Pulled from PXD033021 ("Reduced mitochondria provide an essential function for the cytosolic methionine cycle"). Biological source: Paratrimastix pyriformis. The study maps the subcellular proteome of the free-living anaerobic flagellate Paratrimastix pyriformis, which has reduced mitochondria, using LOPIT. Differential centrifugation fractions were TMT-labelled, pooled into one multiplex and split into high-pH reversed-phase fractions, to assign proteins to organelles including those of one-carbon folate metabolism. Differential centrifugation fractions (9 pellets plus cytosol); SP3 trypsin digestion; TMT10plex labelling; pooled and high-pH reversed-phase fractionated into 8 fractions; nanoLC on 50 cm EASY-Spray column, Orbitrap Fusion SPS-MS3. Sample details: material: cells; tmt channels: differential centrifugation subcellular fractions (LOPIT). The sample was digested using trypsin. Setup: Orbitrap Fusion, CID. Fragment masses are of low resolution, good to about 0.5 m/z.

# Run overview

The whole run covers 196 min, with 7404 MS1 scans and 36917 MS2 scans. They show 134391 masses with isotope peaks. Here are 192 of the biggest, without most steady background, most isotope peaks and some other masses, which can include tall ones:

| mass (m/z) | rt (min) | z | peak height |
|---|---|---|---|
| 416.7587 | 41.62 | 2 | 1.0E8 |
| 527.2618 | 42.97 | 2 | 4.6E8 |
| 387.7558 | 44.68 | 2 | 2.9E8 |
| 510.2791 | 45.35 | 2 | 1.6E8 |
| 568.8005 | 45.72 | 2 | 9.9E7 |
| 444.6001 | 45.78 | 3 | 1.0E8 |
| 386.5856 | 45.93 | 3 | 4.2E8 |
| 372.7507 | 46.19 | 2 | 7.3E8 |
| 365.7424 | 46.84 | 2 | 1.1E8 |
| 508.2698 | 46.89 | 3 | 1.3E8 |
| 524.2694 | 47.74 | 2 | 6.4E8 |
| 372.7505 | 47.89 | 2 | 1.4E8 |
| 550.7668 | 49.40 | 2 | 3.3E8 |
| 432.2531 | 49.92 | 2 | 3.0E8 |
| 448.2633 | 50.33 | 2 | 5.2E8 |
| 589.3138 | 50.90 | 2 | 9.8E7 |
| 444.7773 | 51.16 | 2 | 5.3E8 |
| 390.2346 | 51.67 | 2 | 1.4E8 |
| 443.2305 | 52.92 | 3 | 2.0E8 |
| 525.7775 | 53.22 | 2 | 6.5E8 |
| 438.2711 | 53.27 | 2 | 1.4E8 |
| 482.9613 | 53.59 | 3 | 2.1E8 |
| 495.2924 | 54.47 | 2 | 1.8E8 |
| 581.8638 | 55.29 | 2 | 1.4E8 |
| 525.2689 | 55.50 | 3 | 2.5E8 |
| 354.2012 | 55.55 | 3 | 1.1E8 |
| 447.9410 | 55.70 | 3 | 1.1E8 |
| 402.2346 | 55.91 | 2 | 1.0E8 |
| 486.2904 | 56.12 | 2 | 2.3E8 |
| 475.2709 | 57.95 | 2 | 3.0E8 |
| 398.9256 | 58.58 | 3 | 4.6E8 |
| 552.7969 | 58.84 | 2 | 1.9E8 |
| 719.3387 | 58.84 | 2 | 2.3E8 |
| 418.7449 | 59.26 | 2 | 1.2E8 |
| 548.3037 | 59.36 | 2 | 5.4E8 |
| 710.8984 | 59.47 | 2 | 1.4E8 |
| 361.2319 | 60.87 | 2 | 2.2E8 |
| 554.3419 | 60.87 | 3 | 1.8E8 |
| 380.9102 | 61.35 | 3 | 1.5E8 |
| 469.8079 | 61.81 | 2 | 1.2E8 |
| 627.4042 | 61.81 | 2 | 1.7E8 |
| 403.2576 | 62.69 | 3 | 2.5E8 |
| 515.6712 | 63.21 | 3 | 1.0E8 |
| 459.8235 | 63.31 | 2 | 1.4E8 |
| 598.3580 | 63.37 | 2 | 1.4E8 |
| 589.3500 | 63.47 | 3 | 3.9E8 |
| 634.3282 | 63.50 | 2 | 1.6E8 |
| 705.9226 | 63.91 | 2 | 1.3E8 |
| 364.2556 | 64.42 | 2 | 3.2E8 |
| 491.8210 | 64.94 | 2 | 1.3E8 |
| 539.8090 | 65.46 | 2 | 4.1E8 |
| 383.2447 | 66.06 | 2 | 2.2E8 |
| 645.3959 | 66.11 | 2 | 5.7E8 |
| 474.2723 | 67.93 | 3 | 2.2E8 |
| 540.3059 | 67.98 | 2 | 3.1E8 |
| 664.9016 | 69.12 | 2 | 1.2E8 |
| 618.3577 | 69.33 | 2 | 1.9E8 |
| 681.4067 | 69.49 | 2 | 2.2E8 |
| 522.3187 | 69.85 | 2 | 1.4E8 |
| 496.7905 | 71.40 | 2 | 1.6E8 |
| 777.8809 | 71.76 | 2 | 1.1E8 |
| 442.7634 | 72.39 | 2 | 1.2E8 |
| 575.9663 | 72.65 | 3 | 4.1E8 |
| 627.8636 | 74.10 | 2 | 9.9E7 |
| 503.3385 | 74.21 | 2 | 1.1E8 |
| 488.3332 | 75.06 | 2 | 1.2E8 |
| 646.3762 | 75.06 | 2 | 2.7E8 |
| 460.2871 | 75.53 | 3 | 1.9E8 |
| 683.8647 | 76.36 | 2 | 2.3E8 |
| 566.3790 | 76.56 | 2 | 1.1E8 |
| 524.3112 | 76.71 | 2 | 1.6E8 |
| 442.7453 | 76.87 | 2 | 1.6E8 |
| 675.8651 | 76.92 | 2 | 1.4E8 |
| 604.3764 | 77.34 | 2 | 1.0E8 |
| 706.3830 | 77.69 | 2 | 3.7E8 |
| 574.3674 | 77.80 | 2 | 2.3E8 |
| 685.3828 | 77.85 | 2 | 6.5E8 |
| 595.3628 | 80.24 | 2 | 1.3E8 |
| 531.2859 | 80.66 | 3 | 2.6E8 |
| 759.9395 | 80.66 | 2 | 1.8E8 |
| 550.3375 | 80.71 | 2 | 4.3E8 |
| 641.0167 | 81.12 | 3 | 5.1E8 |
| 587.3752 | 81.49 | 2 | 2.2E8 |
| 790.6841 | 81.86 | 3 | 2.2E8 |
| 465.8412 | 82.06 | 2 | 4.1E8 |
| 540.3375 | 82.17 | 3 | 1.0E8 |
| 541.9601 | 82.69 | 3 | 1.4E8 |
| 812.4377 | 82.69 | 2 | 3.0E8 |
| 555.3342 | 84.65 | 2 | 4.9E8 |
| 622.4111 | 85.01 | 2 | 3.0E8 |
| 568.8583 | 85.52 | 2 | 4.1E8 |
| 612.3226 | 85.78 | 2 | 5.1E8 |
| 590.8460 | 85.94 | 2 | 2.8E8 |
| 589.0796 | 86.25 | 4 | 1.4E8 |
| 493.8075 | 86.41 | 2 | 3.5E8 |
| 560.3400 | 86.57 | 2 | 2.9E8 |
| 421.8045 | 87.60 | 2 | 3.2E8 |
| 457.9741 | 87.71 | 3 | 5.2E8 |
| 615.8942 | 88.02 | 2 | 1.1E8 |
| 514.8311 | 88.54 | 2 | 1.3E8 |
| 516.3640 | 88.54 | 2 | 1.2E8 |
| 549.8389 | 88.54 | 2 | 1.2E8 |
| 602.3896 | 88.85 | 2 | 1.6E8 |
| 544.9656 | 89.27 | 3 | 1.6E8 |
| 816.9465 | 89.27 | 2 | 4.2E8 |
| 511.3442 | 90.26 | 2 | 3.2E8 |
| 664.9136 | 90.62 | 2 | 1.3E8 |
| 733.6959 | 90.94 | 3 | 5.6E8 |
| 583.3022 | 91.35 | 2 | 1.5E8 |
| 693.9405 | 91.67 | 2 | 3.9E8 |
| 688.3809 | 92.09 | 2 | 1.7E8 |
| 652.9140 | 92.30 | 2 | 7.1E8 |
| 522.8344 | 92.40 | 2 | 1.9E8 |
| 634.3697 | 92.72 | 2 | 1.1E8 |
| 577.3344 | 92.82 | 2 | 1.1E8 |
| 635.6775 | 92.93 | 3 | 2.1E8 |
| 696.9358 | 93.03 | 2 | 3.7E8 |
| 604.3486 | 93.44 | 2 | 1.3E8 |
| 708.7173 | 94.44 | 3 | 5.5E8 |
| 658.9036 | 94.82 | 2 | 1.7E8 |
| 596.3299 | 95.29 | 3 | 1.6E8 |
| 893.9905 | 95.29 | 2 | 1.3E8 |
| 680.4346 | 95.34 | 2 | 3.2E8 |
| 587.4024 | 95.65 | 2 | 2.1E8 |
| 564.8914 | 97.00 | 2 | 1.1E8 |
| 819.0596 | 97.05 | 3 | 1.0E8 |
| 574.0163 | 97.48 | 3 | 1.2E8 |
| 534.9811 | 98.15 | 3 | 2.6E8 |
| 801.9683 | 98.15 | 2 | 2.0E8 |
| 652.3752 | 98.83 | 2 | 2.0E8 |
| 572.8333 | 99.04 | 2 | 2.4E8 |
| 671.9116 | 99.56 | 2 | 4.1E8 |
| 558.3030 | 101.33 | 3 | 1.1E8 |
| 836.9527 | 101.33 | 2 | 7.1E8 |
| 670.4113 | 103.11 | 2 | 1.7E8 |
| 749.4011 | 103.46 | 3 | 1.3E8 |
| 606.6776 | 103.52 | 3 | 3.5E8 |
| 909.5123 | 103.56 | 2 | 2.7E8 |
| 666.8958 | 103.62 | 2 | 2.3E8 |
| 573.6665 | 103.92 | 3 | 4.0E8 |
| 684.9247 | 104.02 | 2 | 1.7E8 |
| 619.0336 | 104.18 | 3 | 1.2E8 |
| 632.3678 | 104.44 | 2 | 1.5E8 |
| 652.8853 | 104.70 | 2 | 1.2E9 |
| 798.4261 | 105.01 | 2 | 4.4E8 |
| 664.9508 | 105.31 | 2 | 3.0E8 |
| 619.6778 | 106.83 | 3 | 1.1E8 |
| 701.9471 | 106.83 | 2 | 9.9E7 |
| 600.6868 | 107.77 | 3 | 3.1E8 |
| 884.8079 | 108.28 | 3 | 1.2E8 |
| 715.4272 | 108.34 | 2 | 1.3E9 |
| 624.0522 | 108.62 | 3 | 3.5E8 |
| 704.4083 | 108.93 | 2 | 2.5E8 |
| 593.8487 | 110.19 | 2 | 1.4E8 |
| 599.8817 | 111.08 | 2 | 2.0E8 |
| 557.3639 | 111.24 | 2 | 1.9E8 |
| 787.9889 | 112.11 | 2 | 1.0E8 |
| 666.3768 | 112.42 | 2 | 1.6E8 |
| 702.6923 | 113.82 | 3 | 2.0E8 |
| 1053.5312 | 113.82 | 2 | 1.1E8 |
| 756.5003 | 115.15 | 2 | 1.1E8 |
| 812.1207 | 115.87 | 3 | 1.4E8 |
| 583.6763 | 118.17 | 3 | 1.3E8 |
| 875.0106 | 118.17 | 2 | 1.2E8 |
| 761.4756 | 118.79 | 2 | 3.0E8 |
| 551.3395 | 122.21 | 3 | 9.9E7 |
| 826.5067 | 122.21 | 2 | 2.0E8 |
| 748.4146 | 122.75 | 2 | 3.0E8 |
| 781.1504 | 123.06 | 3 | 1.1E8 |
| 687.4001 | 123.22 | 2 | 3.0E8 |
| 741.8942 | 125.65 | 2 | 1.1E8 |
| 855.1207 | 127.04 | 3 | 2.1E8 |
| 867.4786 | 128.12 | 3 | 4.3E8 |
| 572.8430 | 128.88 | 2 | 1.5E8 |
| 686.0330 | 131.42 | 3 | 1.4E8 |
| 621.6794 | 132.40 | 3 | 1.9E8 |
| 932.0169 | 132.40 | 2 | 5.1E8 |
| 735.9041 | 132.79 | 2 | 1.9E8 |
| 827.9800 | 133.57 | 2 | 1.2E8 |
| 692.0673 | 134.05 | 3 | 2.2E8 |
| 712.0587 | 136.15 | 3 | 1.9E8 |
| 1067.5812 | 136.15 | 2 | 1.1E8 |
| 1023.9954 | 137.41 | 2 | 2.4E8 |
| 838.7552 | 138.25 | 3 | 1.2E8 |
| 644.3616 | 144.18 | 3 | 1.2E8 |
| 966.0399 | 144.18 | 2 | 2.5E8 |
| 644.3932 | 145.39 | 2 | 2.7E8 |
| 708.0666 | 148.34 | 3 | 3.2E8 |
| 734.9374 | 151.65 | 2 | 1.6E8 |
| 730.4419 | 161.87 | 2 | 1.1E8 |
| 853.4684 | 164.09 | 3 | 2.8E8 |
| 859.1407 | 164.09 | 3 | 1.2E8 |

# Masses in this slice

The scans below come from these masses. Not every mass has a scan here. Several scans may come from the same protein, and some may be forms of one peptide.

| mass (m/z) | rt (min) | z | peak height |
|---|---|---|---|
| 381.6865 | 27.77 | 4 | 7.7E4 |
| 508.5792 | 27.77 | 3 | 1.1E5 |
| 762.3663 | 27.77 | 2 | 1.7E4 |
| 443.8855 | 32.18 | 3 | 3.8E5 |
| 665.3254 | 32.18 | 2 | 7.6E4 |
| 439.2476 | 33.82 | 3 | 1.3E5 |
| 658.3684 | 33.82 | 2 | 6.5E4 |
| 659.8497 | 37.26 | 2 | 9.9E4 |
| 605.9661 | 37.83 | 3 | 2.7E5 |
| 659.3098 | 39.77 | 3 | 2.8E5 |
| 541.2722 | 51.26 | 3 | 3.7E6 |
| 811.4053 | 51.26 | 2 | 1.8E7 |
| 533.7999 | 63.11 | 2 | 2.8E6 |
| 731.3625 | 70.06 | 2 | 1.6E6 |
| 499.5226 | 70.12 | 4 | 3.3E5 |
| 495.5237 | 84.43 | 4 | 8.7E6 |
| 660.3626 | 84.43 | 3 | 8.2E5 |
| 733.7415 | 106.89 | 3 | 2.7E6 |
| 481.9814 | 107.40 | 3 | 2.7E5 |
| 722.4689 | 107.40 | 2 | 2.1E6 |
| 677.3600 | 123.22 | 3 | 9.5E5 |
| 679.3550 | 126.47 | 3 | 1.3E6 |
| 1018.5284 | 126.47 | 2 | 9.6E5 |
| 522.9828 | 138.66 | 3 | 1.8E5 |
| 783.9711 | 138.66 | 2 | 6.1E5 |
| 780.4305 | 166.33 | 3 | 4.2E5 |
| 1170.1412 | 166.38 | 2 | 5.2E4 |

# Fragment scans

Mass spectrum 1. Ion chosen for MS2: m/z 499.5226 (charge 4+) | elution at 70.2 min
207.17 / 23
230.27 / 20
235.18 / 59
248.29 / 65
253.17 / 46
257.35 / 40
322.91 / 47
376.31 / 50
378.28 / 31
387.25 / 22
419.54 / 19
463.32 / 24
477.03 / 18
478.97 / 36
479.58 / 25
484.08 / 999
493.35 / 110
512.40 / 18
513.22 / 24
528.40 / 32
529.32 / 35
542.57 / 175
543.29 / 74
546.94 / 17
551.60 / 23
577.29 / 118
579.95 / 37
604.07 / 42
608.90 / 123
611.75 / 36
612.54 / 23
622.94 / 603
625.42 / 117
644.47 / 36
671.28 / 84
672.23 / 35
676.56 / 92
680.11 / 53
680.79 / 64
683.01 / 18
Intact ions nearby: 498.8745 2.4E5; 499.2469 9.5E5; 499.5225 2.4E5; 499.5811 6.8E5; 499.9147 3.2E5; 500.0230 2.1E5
Best match: [TMT6plex]-M[Oxidation]MELK[TMT6plex]DEMHK[TMT6plex]
Certainty: toss-up
Competing matches: [TMT6plex]-MM[Oxidation]ELK[TMT6plex]DEMHK[TMT6plex] [long shot]
Source protein: Uncharacterized protein (PAPYR_6968, A0ABQ8UDY3)
Matched peaks (first sequence):
ion	m/z
y6^2+	622.94
b7^2+	676.56
y7-H2O^2+ or y7-NH3^2+	671.28
y7^2+	680.11
y1	376.31
y3	644.47
y2	513.22

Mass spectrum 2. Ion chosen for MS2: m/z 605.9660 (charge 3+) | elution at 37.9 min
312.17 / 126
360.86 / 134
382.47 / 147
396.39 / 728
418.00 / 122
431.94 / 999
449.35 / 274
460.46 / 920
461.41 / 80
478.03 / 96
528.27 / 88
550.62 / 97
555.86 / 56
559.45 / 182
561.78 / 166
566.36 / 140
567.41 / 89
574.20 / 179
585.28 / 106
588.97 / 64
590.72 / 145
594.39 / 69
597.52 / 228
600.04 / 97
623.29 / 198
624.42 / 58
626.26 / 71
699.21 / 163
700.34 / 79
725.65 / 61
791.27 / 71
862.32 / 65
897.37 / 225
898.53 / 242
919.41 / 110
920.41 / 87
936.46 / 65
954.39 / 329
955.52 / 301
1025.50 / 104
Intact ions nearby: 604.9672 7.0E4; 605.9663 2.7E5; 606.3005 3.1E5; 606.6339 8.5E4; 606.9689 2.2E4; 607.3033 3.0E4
Best match: [TMT6plex]-GHAAGPAAGPTPTEHTD
Certainty: very likely
Source protein: Uncharacterized protein (PAPYR_6968, A0ABQ8UDY3)
Matched peaks:
ion	m/z
b8^2+	431.94
b9^2+	460.46
b7^2+ or a2	396.39
y9	954.39
y8^2+	449.35
y12^2+	597.52
y8	897.37
b5	623.29
b11^2+	559.45
b16^3+	561.78
y6	699.21
b4	566.36
b6^2+	360.86
b5^2+	312.17
b9	919.41
y10	1025.50
precursor-H2O^3+	600.04
y9^2+	478.03
b15^3+	528.27
y6 isotope	700.34
y13^2+	626.26
b8	862.32
y9-H2O	936.46
b5 isotope	624.42

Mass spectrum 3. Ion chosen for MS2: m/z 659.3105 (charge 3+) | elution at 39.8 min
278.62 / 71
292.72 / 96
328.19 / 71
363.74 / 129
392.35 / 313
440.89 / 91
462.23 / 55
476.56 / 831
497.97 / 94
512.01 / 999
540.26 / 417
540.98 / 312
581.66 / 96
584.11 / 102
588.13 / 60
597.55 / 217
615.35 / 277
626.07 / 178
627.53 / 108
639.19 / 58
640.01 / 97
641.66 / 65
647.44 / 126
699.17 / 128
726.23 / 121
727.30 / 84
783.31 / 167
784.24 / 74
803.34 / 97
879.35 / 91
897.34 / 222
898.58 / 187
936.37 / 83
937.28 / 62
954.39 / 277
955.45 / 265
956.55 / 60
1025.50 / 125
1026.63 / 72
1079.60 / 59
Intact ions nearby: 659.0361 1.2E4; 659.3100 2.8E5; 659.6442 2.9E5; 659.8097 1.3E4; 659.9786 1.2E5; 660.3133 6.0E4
Compared with scan 2, the neutral mass is about 160.03 Da heavier. Shared peaks include that scan's y6, y8, y9, y10, y12^2+ and y13^2+. Shifted by that mass, divided by the ion's charge: scan 2's b4 to 726.23 (b5 here), b5 to 783.31 (b6 here), b5^2+ to 392.35 (b6^2+ here), b6^2+ to 440.89 (b7^2+ here), b8^2+ to 512.01 (b9^2+ here).
Best match: [TMT6plex]-C[Carbamidomethyl]GHAAGPAAGPTPTEHTD
Certainty: near certain
Source protein: Uncharacterized protein (PAPYR_6968, A0ABQ8UDY3)
Matched peaks:
ion	m/z
b9^2+	512.01
b8^2+	476.56
b10^2+	540.26
b6^2+	392.35
y9	954.39
y8	897.34
y12^2+	597.55
y13^2+	626.07
b6	783.31
b5^2+	363.74
y6	699.17
y10	1025.50
b5	726.23
b3 or y5-H2O	584.11
b15^2+	803.34
b3^2+	292.72
y8-H2O	879.35
b7^2+	440.89
y9-H2O	936.37
b6 isotope	784.24
y10 isotope	1026.63
b4^2+	328.19
y9-H2O isotope	937.28
y12-H2O^2+	588.13
b10	1079.60
b12^2+	639.19

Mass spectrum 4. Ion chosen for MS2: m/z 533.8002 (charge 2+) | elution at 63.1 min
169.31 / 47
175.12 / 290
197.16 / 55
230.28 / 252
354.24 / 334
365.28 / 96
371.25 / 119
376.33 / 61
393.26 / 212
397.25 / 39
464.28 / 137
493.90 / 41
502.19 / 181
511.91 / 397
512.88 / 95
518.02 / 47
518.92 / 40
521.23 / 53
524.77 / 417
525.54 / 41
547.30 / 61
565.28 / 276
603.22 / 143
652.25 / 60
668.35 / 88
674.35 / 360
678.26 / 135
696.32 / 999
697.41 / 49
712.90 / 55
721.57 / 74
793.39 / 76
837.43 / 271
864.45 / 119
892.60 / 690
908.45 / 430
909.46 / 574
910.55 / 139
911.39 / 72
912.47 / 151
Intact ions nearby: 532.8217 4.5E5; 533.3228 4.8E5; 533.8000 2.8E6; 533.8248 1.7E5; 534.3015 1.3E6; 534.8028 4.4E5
Best match: [TMT6plex]-YATMPVR
Certainty: near certain
Source protein: Uncharacterized protein (PAPYR_6968, A0ABQ8UDY3)
Matched peaks:
ion	m/z
b4	696.32
b6	892.60
precursor-H2O^2+	524.77
y6	674.35
y3-NH3	354.24
y1	175.12
b3	565.28
b1	393.26
y4	502.19
y5	603.22
b2	464.28
b4-H2O	678.26
a6	864.45
y3	371.25
a1	365.28
a4	668.35
b5	793.39
b3-H2O	547.30
b4 isotope	697.41

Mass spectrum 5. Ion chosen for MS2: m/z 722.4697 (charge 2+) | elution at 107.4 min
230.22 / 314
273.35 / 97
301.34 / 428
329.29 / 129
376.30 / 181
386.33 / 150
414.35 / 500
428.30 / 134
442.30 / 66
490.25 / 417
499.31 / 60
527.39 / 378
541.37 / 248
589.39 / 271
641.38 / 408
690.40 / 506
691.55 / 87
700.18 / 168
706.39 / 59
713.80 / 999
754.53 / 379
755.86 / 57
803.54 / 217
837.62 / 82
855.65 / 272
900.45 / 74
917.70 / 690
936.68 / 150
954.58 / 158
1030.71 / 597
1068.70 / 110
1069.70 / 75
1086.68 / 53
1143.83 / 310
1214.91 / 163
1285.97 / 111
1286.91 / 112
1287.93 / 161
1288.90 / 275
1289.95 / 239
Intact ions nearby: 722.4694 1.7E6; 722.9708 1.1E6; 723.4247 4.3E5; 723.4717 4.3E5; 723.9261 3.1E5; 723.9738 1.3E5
Best match: [TMT6plex]-AIINLTVNK[TMT6plex]
Certainty: near certain
Source protein: Protein kinase domain-containing protein (PAPYR_10027, A0ABQ8U6Y4)
Matched peaks:
ion	m/z
precursor-H2O^2+	713.80
y6	917.70
y7	1030.71
y4	690.40
b2	414.35
b1	301.34
y2	490.25
b4	641.38
b5	754.53
b3	527.39
y8	1143.83
b6	855.65
y3	589.39
y5	803.54
y1	376.30
b7	954.58
b7-H2O	936.68
a2	386.33
b8	1068.70
a1	273.35
y4 isotope	691.55
b6-H2O	837.62
b8 isotope	1069.70
y6-NH3	900.45
a3	499.31

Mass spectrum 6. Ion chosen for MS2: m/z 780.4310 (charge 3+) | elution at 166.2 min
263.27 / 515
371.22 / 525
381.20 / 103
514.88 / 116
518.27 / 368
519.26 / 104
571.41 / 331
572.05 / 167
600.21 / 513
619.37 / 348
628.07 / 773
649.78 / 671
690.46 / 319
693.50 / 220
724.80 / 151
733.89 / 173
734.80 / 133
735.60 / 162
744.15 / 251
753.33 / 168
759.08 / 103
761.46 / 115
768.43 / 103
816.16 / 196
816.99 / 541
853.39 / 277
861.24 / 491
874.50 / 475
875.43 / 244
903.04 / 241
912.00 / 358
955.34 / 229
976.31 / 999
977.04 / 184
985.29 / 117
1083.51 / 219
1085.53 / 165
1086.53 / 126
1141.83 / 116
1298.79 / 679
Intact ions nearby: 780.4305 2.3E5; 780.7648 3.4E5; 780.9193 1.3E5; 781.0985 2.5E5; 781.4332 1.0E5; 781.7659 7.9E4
Best match: [TMT6plex]-LASLM[Oxidation]IPGLLMTYATM[Oxidation]PVR
Certainty: near certain
Source protein: Uncharacterized protein (PAPYR_6968, A0ABQ8UDY3)
Matched peaks:
ion	m/z
b16-H2O^2+	976.31
b10^2+	628.07
y3	371.22
y10^2+	600.21
b14^2+	861.24
b6	874.50
y4	518.27
b15^2+	912.00
y5	619.37
b9^2+	571.41
y6	690.46
y7	853.39
b12^2+	744.15
b6 isotope	875.43
b11^2+	693.50
b18^2+	1083.51
y9	1085.53
y9 isotope	1086.53
b16^2+	985.29
b8^2+	514.88
b5	761.46
y4 isotope	519.26
b5^2+	381.20

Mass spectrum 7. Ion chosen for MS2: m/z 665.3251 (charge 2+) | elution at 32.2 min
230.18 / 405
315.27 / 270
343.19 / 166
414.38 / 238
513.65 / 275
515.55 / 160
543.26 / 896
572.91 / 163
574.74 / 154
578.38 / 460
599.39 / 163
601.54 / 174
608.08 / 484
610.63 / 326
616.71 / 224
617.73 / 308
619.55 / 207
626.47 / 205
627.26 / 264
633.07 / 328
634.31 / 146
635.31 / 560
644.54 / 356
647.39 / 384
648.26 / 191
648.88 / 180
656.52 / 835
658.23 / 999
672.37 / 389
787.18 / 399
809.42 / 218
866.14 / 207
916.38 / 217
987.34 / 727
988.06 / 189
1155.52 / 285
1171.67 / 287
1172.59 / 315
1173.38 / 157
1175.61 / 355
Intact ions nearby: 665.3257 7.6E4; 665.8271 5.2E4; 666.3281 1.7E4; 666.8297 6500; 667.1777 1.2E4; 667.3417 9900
Best match: [TMT6plex]-IAEEHGC[Carbamidomethyl]Q[Deamidated]R
Certainty: near certain
Source protein: Uncharacterized protein (PAPYR_6968, A0ABQ8UDY3)
Matched peaks:
ion	m/z
y5	658.23
b3	543.26
precursor-H2O^2+	656.52
y8	987.34
b8^2+	578.38
y6	787.18
b4	672.37
b8	1155.52
a1	315.27
b2	414.38
b5	809.42
y7	916.38
b1	343.19

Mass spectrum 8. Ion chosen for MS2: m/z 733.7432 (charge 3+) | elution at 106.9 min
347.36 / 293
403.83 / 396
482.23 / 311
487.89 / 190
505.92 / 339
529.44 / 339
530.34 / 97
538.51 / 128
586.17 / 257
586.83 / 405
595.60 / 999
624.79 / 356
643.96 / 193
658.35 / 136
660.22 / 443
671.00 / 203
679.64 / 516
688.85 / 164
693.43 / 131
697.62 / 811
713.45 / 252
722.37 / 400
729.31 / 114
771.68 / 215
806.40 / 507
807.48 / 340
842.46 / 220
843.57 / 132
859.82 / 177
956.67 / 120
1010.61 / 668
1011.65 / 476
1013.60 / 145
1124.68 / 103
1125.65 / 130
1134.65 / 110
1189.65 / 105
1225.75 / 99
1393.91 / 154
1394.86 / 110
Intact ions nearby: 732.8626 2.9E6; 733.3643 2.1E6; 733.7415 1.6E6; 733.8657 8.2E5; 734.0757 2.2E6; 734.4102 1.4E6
Best match: [TMT6plex]-DHPNLPATNPALAEQLLR
Certainty: near certain
Source protein: Protein kinase domain-containing protein (PAPYR_10027, A0ABQ8U6Y4)
Matched peaks:
ion	m/z
b9^2+	595.60
y13^2+	697.62
y9	1010.61
b11^2+	679.64
b5	806.40
y9 isotope	1011.65
b5^2+	403.83
b5 isotope	807.48
y9^2+	505.92
y4	529.44
b2	482.23
b4^2+	347.36
y7	842.46
b13^2+	771.68
b10^2+	643.96
b7^2+	487.89
y16^2+	859.82
y13-NH3^2+ or y13-H2O^2+	688.85
y5	658.35
y7 isotope	843.57
b4	693.43
b8^2+	538.51
b16^2+	956.67
y6	729.31
b9	1189.65
y10	1124.68
y11	1225.75
y4 isotope	530.34

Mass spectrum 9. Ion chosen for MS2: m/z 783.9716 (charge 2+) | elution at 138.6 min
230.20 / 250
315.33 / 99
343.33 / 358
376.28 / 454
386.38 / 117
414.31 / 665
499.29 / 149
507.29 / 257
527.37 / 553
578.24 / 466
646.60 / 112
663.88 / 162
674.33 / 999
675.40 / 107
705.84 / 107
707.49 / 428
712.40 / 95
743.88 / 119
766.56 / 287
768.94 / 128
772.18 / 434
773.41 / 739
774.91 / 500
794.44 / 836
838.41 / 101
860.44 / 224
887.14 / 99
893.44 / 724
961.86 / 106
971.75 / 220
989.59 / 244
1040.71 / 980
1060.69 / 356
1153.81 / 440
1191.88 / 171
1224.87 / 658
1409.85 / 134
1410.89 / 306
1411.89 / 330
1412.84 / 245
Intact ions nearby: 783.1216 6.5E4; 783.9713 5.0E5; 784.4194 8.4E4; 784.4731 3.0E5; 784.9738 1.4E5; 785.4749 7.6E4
Best match: [TMT6plex]-LALFVSEAMK[TMT6plex]
Certainty: near certain
Source protein: Phosphomannomutase (PAPYR_774, A0ABQ8UYW3)
Matched peaks:
ion	m/z
b4	674.33
y7	1040.71
y5	794.44
b5	773.41
y6	893.44
b2	414.31
y9	1224.87
b3	527.37
precursor-H2O^2+	774.91
y3	578.24
y1	376.28
y8	1153.81
y4	707.49
b1	343.33
b8	1060.69
y2	507.29
b7	989.59
b6	860.44
b7-H2O	971.75
b9	1191.88
a3	499.29
a2	386.38
a4	646.60
b4 isotope	675.40
a1	315.33

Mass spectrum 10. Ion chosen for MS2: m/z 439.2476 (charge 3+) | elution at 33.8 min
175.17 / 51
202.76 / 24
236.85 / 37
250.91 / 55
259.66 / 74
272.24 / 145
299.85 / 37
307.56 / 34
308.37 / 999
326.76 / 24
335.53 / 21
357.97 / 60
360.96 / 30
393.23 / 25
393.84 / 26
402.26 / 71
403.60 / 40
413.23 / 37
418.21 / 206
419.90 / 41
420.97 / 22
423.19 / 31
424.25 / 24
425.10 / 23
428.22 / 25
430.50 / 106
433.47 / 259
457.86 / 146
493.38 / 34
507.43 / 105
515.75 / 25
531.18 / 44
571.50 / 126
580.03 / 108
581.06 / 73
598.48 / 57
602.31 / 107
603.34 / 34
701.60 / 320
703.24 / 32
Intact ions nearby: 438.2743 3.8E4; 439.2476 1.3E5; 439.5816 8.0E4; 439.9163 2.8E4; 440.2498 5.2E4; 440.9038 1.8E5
Best match: [TMT6plex]-RNDVAEVQR
Certainty: near certain
Source protein: Carboxy-terminal kinesin 2 (PAPYR_1729, A0ABQ8UR52)
Matched peaks:
ion	m/z
b3^2+	308.37
y6	701.60
precursor-H2O^3+	433.47
b6^2+	457.86
b8^2+	571.50
y5	602.31
b7^2+	507.43
y3	402.26
y1	175.17
y5 isotope	603.34
b5^2+	393.23

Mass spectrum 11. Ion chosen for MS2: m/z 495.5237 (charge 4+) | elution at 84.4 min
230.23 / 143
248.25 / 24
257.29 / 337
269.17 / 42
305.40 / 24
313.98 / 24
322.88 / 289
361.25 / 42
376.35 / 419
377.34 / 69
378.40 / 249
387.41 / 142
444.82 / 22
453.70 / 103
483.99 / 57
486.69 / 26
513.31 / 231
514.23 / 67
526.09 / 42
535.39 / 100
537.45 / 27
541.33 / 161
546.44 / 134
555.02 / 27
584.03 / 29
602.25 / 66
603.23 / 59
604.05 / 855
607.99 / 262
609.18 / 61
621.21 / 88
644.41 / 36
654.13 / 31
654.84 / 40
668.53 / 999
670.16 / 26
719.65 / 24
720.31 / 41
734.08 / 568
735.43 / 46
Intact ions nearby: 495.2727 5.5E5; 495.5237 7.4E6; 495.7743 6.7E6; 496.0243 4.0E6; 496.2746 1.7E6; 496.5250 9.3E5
Best match: [TMT6plex]-MMELK[TMT6plex]DEMHK[TMT6plex]
Certainty: near certain
Source protein: Uncharacterized protein (PAPYR_6968, A0ABQ8UDY3)
Matched peaks:
ion	m/z
b7^2+	668.53
b6^2+	604.05
b8^2+	734.08
y1	376.35
y2^2+	257.29
y3^2+	322.88
y2	513.31
y4^2+	387.41
b5^2+	546.44
y7^3+	453.70
b9^3+	535.39
b3	621.21
y1 isotope	377.34
y2 isotope	514.23
b1	361.25
y3	644.41
y5^2+	444.82

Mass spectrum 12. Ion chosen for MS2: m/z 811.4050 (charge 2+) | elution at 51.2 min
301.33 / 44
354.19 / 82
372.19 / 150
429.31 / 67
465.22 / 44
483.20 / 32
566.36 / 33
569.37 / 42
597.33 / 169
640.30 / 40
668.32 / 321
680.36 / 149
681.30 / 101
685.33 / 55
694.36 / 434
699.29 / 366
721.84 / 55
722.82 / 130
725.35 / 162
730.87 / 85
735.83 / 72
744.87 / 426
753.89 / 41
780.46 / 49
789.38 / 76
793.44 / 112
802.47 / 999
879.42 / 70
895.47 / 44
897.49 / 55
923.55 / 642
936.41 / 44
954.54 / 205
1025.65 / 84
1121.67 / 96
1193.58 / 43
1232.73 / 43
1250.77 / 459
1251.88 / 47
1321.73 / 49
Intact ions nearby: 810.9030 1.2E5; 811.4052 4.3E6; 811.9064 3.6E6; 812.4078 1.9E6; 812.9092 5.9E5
Against scan 2, this peptide measures about 194.08 Da lighter. The peaks in common include scan 2's y6, y8, y9 and y10. Moved by the same mass: that scan's b5 to 429.31 (b3 here), b8 to 668.32 (b6 here), b9 to 725.35 (b7 here).
Best match: [TMT6plex]-AAGPAAGPTPTEHTD
Certainty: near certain
Source protein: Uncharacterized protein (PAPYR_6968, A0ABQ8UDY3)
Matched peaks:
ion	m/z
precursor-H2O^2+	802.47
b9	923.55
y13 or b12	1250.77
b13^2+	694.36
b14^2+	744.87
y6	699.29
b6	668.32
y9	954.54
b5	597.33
b7	725.35
y3 or b2	372.19
b11	1121.67
y10	1025.65
b2-H2O or y3-H2O	354.19
y8-H2O	879.42
b3	429.31
y8	897.49
y14	1321.73
y9-H2O	936.41
b1	301.33
a9	895.47
y12	1193.58
a5	569.37
a6	640.30
y4-H2O	483.20

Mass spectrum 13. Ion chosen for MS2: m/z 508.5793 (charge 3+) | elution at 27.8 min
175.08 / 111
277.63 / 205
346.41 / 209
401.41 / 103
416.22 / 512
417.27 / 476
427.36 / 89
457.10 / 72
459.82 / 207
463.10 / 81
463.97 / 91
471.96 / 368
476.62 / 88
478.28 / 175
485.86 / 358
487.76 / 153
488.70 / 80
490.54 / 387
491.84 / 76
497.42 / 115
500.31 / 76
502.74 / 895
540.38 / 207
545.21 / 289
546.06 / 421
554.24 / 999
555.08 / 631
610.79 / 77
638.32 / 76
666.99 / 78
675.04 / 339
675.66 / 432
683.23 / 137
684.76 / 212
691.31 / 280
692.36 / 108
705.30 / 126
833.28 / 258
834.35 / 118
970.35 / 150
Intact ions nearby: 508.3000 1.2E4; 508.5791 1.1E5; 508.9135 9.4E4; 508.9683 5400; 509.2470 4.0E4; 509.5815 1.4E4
Best match: [TMT6plex]-ADEC[Carbamidomethyl]QHHLER
Certainty: near certain
Source protein: Carboxy-terminal kinesin 2 (PAPYR_1729, A0ABQ8UR52)
Matched peaks:
ion	m/z
y4	554.24
precursor-H2O^3+	502.74
b2	416.22
b9^2+	675.66
y7^2+	490.54
b6^2+	485.86
b3	545.21
y5	691.31
b5	833.28
y5^2+	346.41
y4^2+	277.63
b6	970.35
b4	705.30
b5 isotope	834.35
y1	175.08
y5 isotope	692.36
b6-H2O^2+	476.62
b8^2+	610.79

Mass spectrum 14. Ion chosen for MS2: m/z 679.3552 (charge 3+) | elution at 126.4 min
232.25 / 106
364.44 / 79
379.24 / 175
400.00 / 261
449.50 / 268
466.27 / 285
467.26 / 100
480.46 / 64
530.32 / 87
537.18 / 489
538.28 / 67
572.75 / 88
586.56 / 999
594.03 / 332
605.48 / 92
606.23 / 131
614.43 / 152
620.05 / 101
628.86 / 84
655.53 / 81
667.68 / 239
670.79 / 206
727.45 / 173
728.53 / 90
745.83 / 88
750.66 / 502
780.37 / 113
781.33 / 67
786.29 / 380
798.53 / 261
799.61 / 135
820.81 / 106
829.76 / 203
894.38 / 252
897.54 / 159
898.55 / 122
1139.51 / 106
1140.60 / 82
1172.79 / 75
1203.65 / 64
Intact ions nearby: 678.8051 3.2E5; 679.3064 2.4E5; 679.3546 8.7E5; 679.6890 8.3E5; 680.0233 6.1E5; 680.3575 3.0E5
Best match: [TMT6plex]-AISLLAVDDENEASFGR
Certainty: near certain
Source protein: Protein kinase domain-containing protein (PAPYR_10027, A0ABQ8U6Y4)
Matched peaks:
ion	m/z
b12^2+	750.66
y5	537.18
b13^2+	786.29
y4	466.27
b7^2+	449.50
b6	798.53
b6^2+	400.00
b14^2+	829.76
y3	379.24
b5	727.45
b7	897.54
b4	614.43
b6 isotope	799.61
y7	780.37
y10	1139.51
y2	232.25
y11^2+ or b10-H2O^2+	620.05
y4 isotope	467.26
b5 isotope	728.53
b10^2+	628.86
y10 isotope	1140.60
y12^2+	655.53
b5^2+	364.44
y5 isotope	538.28
y7 isotope	781.33

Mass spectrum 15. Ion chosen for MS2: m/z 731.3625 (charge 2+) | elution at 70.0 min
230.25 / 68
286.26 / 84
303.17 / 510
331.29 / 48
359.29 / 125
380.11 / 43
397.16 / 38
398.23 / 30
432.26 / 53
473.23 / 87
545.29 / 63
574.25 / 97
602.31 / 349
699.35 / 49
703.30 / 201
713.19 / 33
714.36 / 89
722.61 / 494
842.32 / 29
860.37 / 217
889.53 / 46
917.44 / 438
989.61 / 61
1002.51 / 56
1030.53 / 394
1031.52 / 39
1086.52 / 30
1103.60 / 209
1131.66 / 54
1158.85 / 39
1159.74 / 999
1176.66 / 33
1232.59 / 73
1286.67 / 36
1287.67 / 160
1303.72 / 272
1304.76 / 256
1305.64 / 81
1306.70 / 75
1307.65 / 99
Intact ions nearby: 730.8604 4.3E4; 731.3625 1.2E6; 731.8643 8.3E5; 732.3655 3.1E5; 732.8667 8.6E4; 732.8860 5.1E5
Best match: [TMT6plex]-ENEEWIEQR
Certainty: near certain
Source protein: Syntaxin 1A (PAPYR_5039, A0ABQ8UKN6)
Matched peaks:
ion	m/z
b7	1159.74
y2	303.17
precursor-H2O^2+	722.61
b5	917.44
b6	1030.53
b3	602.31
y6	860.37
y8	1103.60
a4	703.30
b8	1287.67
b1	359.29
a3	574.25
b4-NH3 or y5-NH3	714.36
b2	473.23
y2-NH3	286.26
y4	545.29
y7	989.61
a6	1002.51
a7	1131.66
y3	432.26
a1	331.29
a5	889.53
b6 isotope	1031.52
y8-NH3	1086.52
y6-H2O	842.32

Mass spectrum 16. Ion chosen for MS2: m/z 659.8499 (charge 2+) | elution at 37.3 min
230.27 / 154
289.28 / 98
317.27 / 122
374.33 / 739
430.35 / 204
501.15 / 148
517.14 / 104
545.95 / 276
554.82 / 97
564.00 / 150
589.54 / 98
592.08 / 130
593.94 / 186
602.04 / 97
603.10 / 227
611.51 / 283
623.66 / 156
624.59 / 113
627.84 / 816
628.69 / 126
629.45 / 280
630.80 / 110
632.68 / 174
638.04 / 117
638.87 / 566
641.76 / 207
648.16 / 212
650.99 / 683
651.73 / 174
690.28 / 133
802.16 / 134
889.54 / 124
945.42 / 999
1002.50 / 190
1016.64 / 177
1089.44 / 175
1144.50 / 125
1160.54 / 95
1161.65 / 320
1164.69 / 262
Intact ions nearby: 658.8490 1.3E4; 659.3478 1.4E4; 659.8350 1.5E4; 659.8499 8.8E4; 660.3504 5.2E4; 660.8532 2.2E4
Best match: [TMT6plex]-SIAQSNDAQR
Certainty: near certain
Source protein: Carboxy-terminal kinesin 2 (PAPYR_1729, A0ABQ8UR52)
Matched peaks:
ion	m/z
b7	945.42
y3	374.33
precursor-H2O^2+	650.99
b4-H2O	611.51
b4	629.45
y5	603.10
b2	430.35
y9	1002.50
b8	1016.64
b3	501.15
y6	690.28
b9	1144.50
y8	889.54
b1	317.27
a1	289.28

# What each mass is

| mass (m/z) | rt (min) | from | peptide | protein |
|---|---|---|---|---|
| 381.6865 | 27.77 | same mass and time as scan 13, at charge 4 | [TMT6plex]-ADEC[Carbamidomethyl]QHHLER | Carboxy-terminal kinesin 2 (A0ABQ8UR52) |
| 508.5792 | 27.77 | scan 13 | [TMT6plex]-ADEC[Carbamidomethyl]QHHLER | Carboxy-terminal kinesin 2 (A0ABQ8UR52) |
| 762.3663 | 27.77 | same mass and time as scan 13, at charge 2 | [TMT6plex]-ADEC[Carbamidomethyl]QHHLER | Carboxy-terminal kinesin 2 (A0ABQ8UR52) |
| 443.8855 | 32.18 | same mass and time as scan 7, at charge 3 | [TMT6plex]-IAEEHGC[Carbamidomethyl]Q[Deamidated]R | Uncharacterized protein (A0ABQ8UDY3) |
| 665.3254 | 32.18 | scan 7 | [TMT6plex]-IAEEHGC[Carbamidomethyl]Q[Deamidated]R | Uncharacterized protein (A0ABQ8UDY3) |
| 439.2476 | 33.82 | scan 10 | [TMT6plex]-RNDVAEVQR | Carboxy-terminal kinesin 2 (A0ABQ8UR52) |
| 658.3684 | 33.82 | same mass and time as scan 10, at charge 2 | [TMT6plex]-RNDVAEVQR | Carboxy-terminal kinesin 2 (A0ABQ8UR52) |
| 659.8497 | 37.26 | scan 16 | [TMT6plex]-SIAQSNDAQR | Carboxy-terminal kinesin 2 (A0ABQ8UR52) |
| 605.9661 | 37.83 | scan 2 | [TMT6plex]-GHAAGPAAGPTPTEHTD | Uncharacterized protein (A0ABQ8UDY3) |
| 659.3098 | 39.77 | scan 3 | [TMT6plex]-C[Carbamidomethyl]GHAAGPAAGPTPTEHTD | Uncharacterized protein (A0ABQ8UDY3) |
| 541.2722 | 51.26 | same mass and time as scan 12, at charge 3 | [TMT6plex]-AAGPAAGPTPTEHTD | Uncharacterized protein (A0ABQ8UDY3) |
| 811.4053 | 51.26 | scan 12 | [TMT6plex]-AAGPAAGPTPTEHTD | Uncharacterized protein (A0ABQ8UDY3) |
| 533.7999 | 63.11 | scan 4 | [TMT6plex]-YATMPVR | Uncharacterized protein (A0ABQ8UDY3) |
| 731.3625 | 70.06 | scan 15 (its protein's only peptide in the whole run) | [TMT6plex]-ENEEWIEQR | Syntaxin 1A (A0ABQ8UKN6) (rests on one peptide) |
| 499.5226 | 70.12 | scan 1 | [TMT6plex]-M[Oxidation]MELK[TMT6plex]DEMHK[TMT6plex] (site uncertain) | Uncharacterized protein (A0ABQ8UDY3) |
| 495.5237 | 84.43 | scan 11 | [TMT6plex]-MMELK[TMT6plex]DEMHK[TMT6plex] | Uncharacterized protein (A0ABQ8UDY3) |
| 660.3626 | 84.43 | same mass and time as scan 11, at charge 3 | [TMT6plex]-MMELK[TMT6plex]DEMHK[TMT6plex] | Uncharacterized protein (A0ABQ8UDY3) |
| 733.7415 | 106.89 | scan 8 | [TMT6plex]-DHPNLPATNPALAEQLLR | Protein kinase domain-containing protein (A0ABQ8U6Y4) |
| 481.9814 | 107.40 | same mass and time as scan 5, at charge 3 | [TMT6plex]-AIINLTVNK[TMT6plex] | Protein kinase domain-containing protein (A0ABQ8U6Y4) |
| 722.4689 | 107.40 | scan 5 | [TMT6plex]-AIINLTVNK[TMT6plex] | Protein kinase domain-containing protein (A0ABQ8U6Y4) |
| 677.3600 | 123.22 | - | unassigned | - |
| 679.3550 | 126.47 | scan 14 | [TMT6plex]-AISLLAVDDENEASFGR | Protein kinase domain-containing protein (A0ABQ8U6Y4) |
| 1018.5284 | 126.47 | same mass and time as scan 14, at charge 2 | [TMT6plex]-AISLLAVDDENEASFGR | Protein kinase domain-containing protein (A0ABQ8U6Y4) |
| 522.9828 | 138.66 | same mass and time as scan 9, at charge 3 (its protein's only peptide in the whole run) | [TMT6plex]-LALFVSEAMK[TMT6plex] | Phosphomannomutase (A0ABQ8UYW3) (rests on one peptide) |
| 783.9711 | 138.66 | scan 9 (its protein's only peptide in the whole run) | [TMT6plex]-LALFVSEAMK[TMT6plex] | Phosphomannomutase (A0ABQ8UYW3) (rests on one peptide) |
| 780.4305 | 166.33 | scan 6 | [TMT6plex]-LASLM[Oxidation]IPGLLMTYATM[Oxidation]PVR | Uncharacterized protein (A0ABQ8UDY3) |
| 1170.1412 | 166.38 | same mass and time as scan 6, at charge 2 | [TMT6plex]-LASLM[Oxidation]IPGLLMTYATM[Oxidation]PVR | Uncharacterized protein (A0ABQ8UDY3) |

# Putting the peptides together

- Scans 1, 2, 3, 4, 6, 7, 11 and 12: 7 peptides of Uncharacterized protein (PAPYR_6968, A0ABQ8UDY3). These scans cover residues 94-112, 126-144 and 219-236 of its 236 residues.
- Scans 5, 8 and 14: 3 peptides of Protein kinase domain-containing protein (PAPYR_10027, A0ABQ8U6Y4). These scans cover residues 801-817, 848-856 and 1065-1082 of its 1685 residues.
- Scans 10, 13 and 16: 3 peptides of Carboxy-terminal kinesin 2 (PAPYR_1729, A0ABQ8UR52). These scans cover residues 774-792 and 990-999 of its 1391 residues.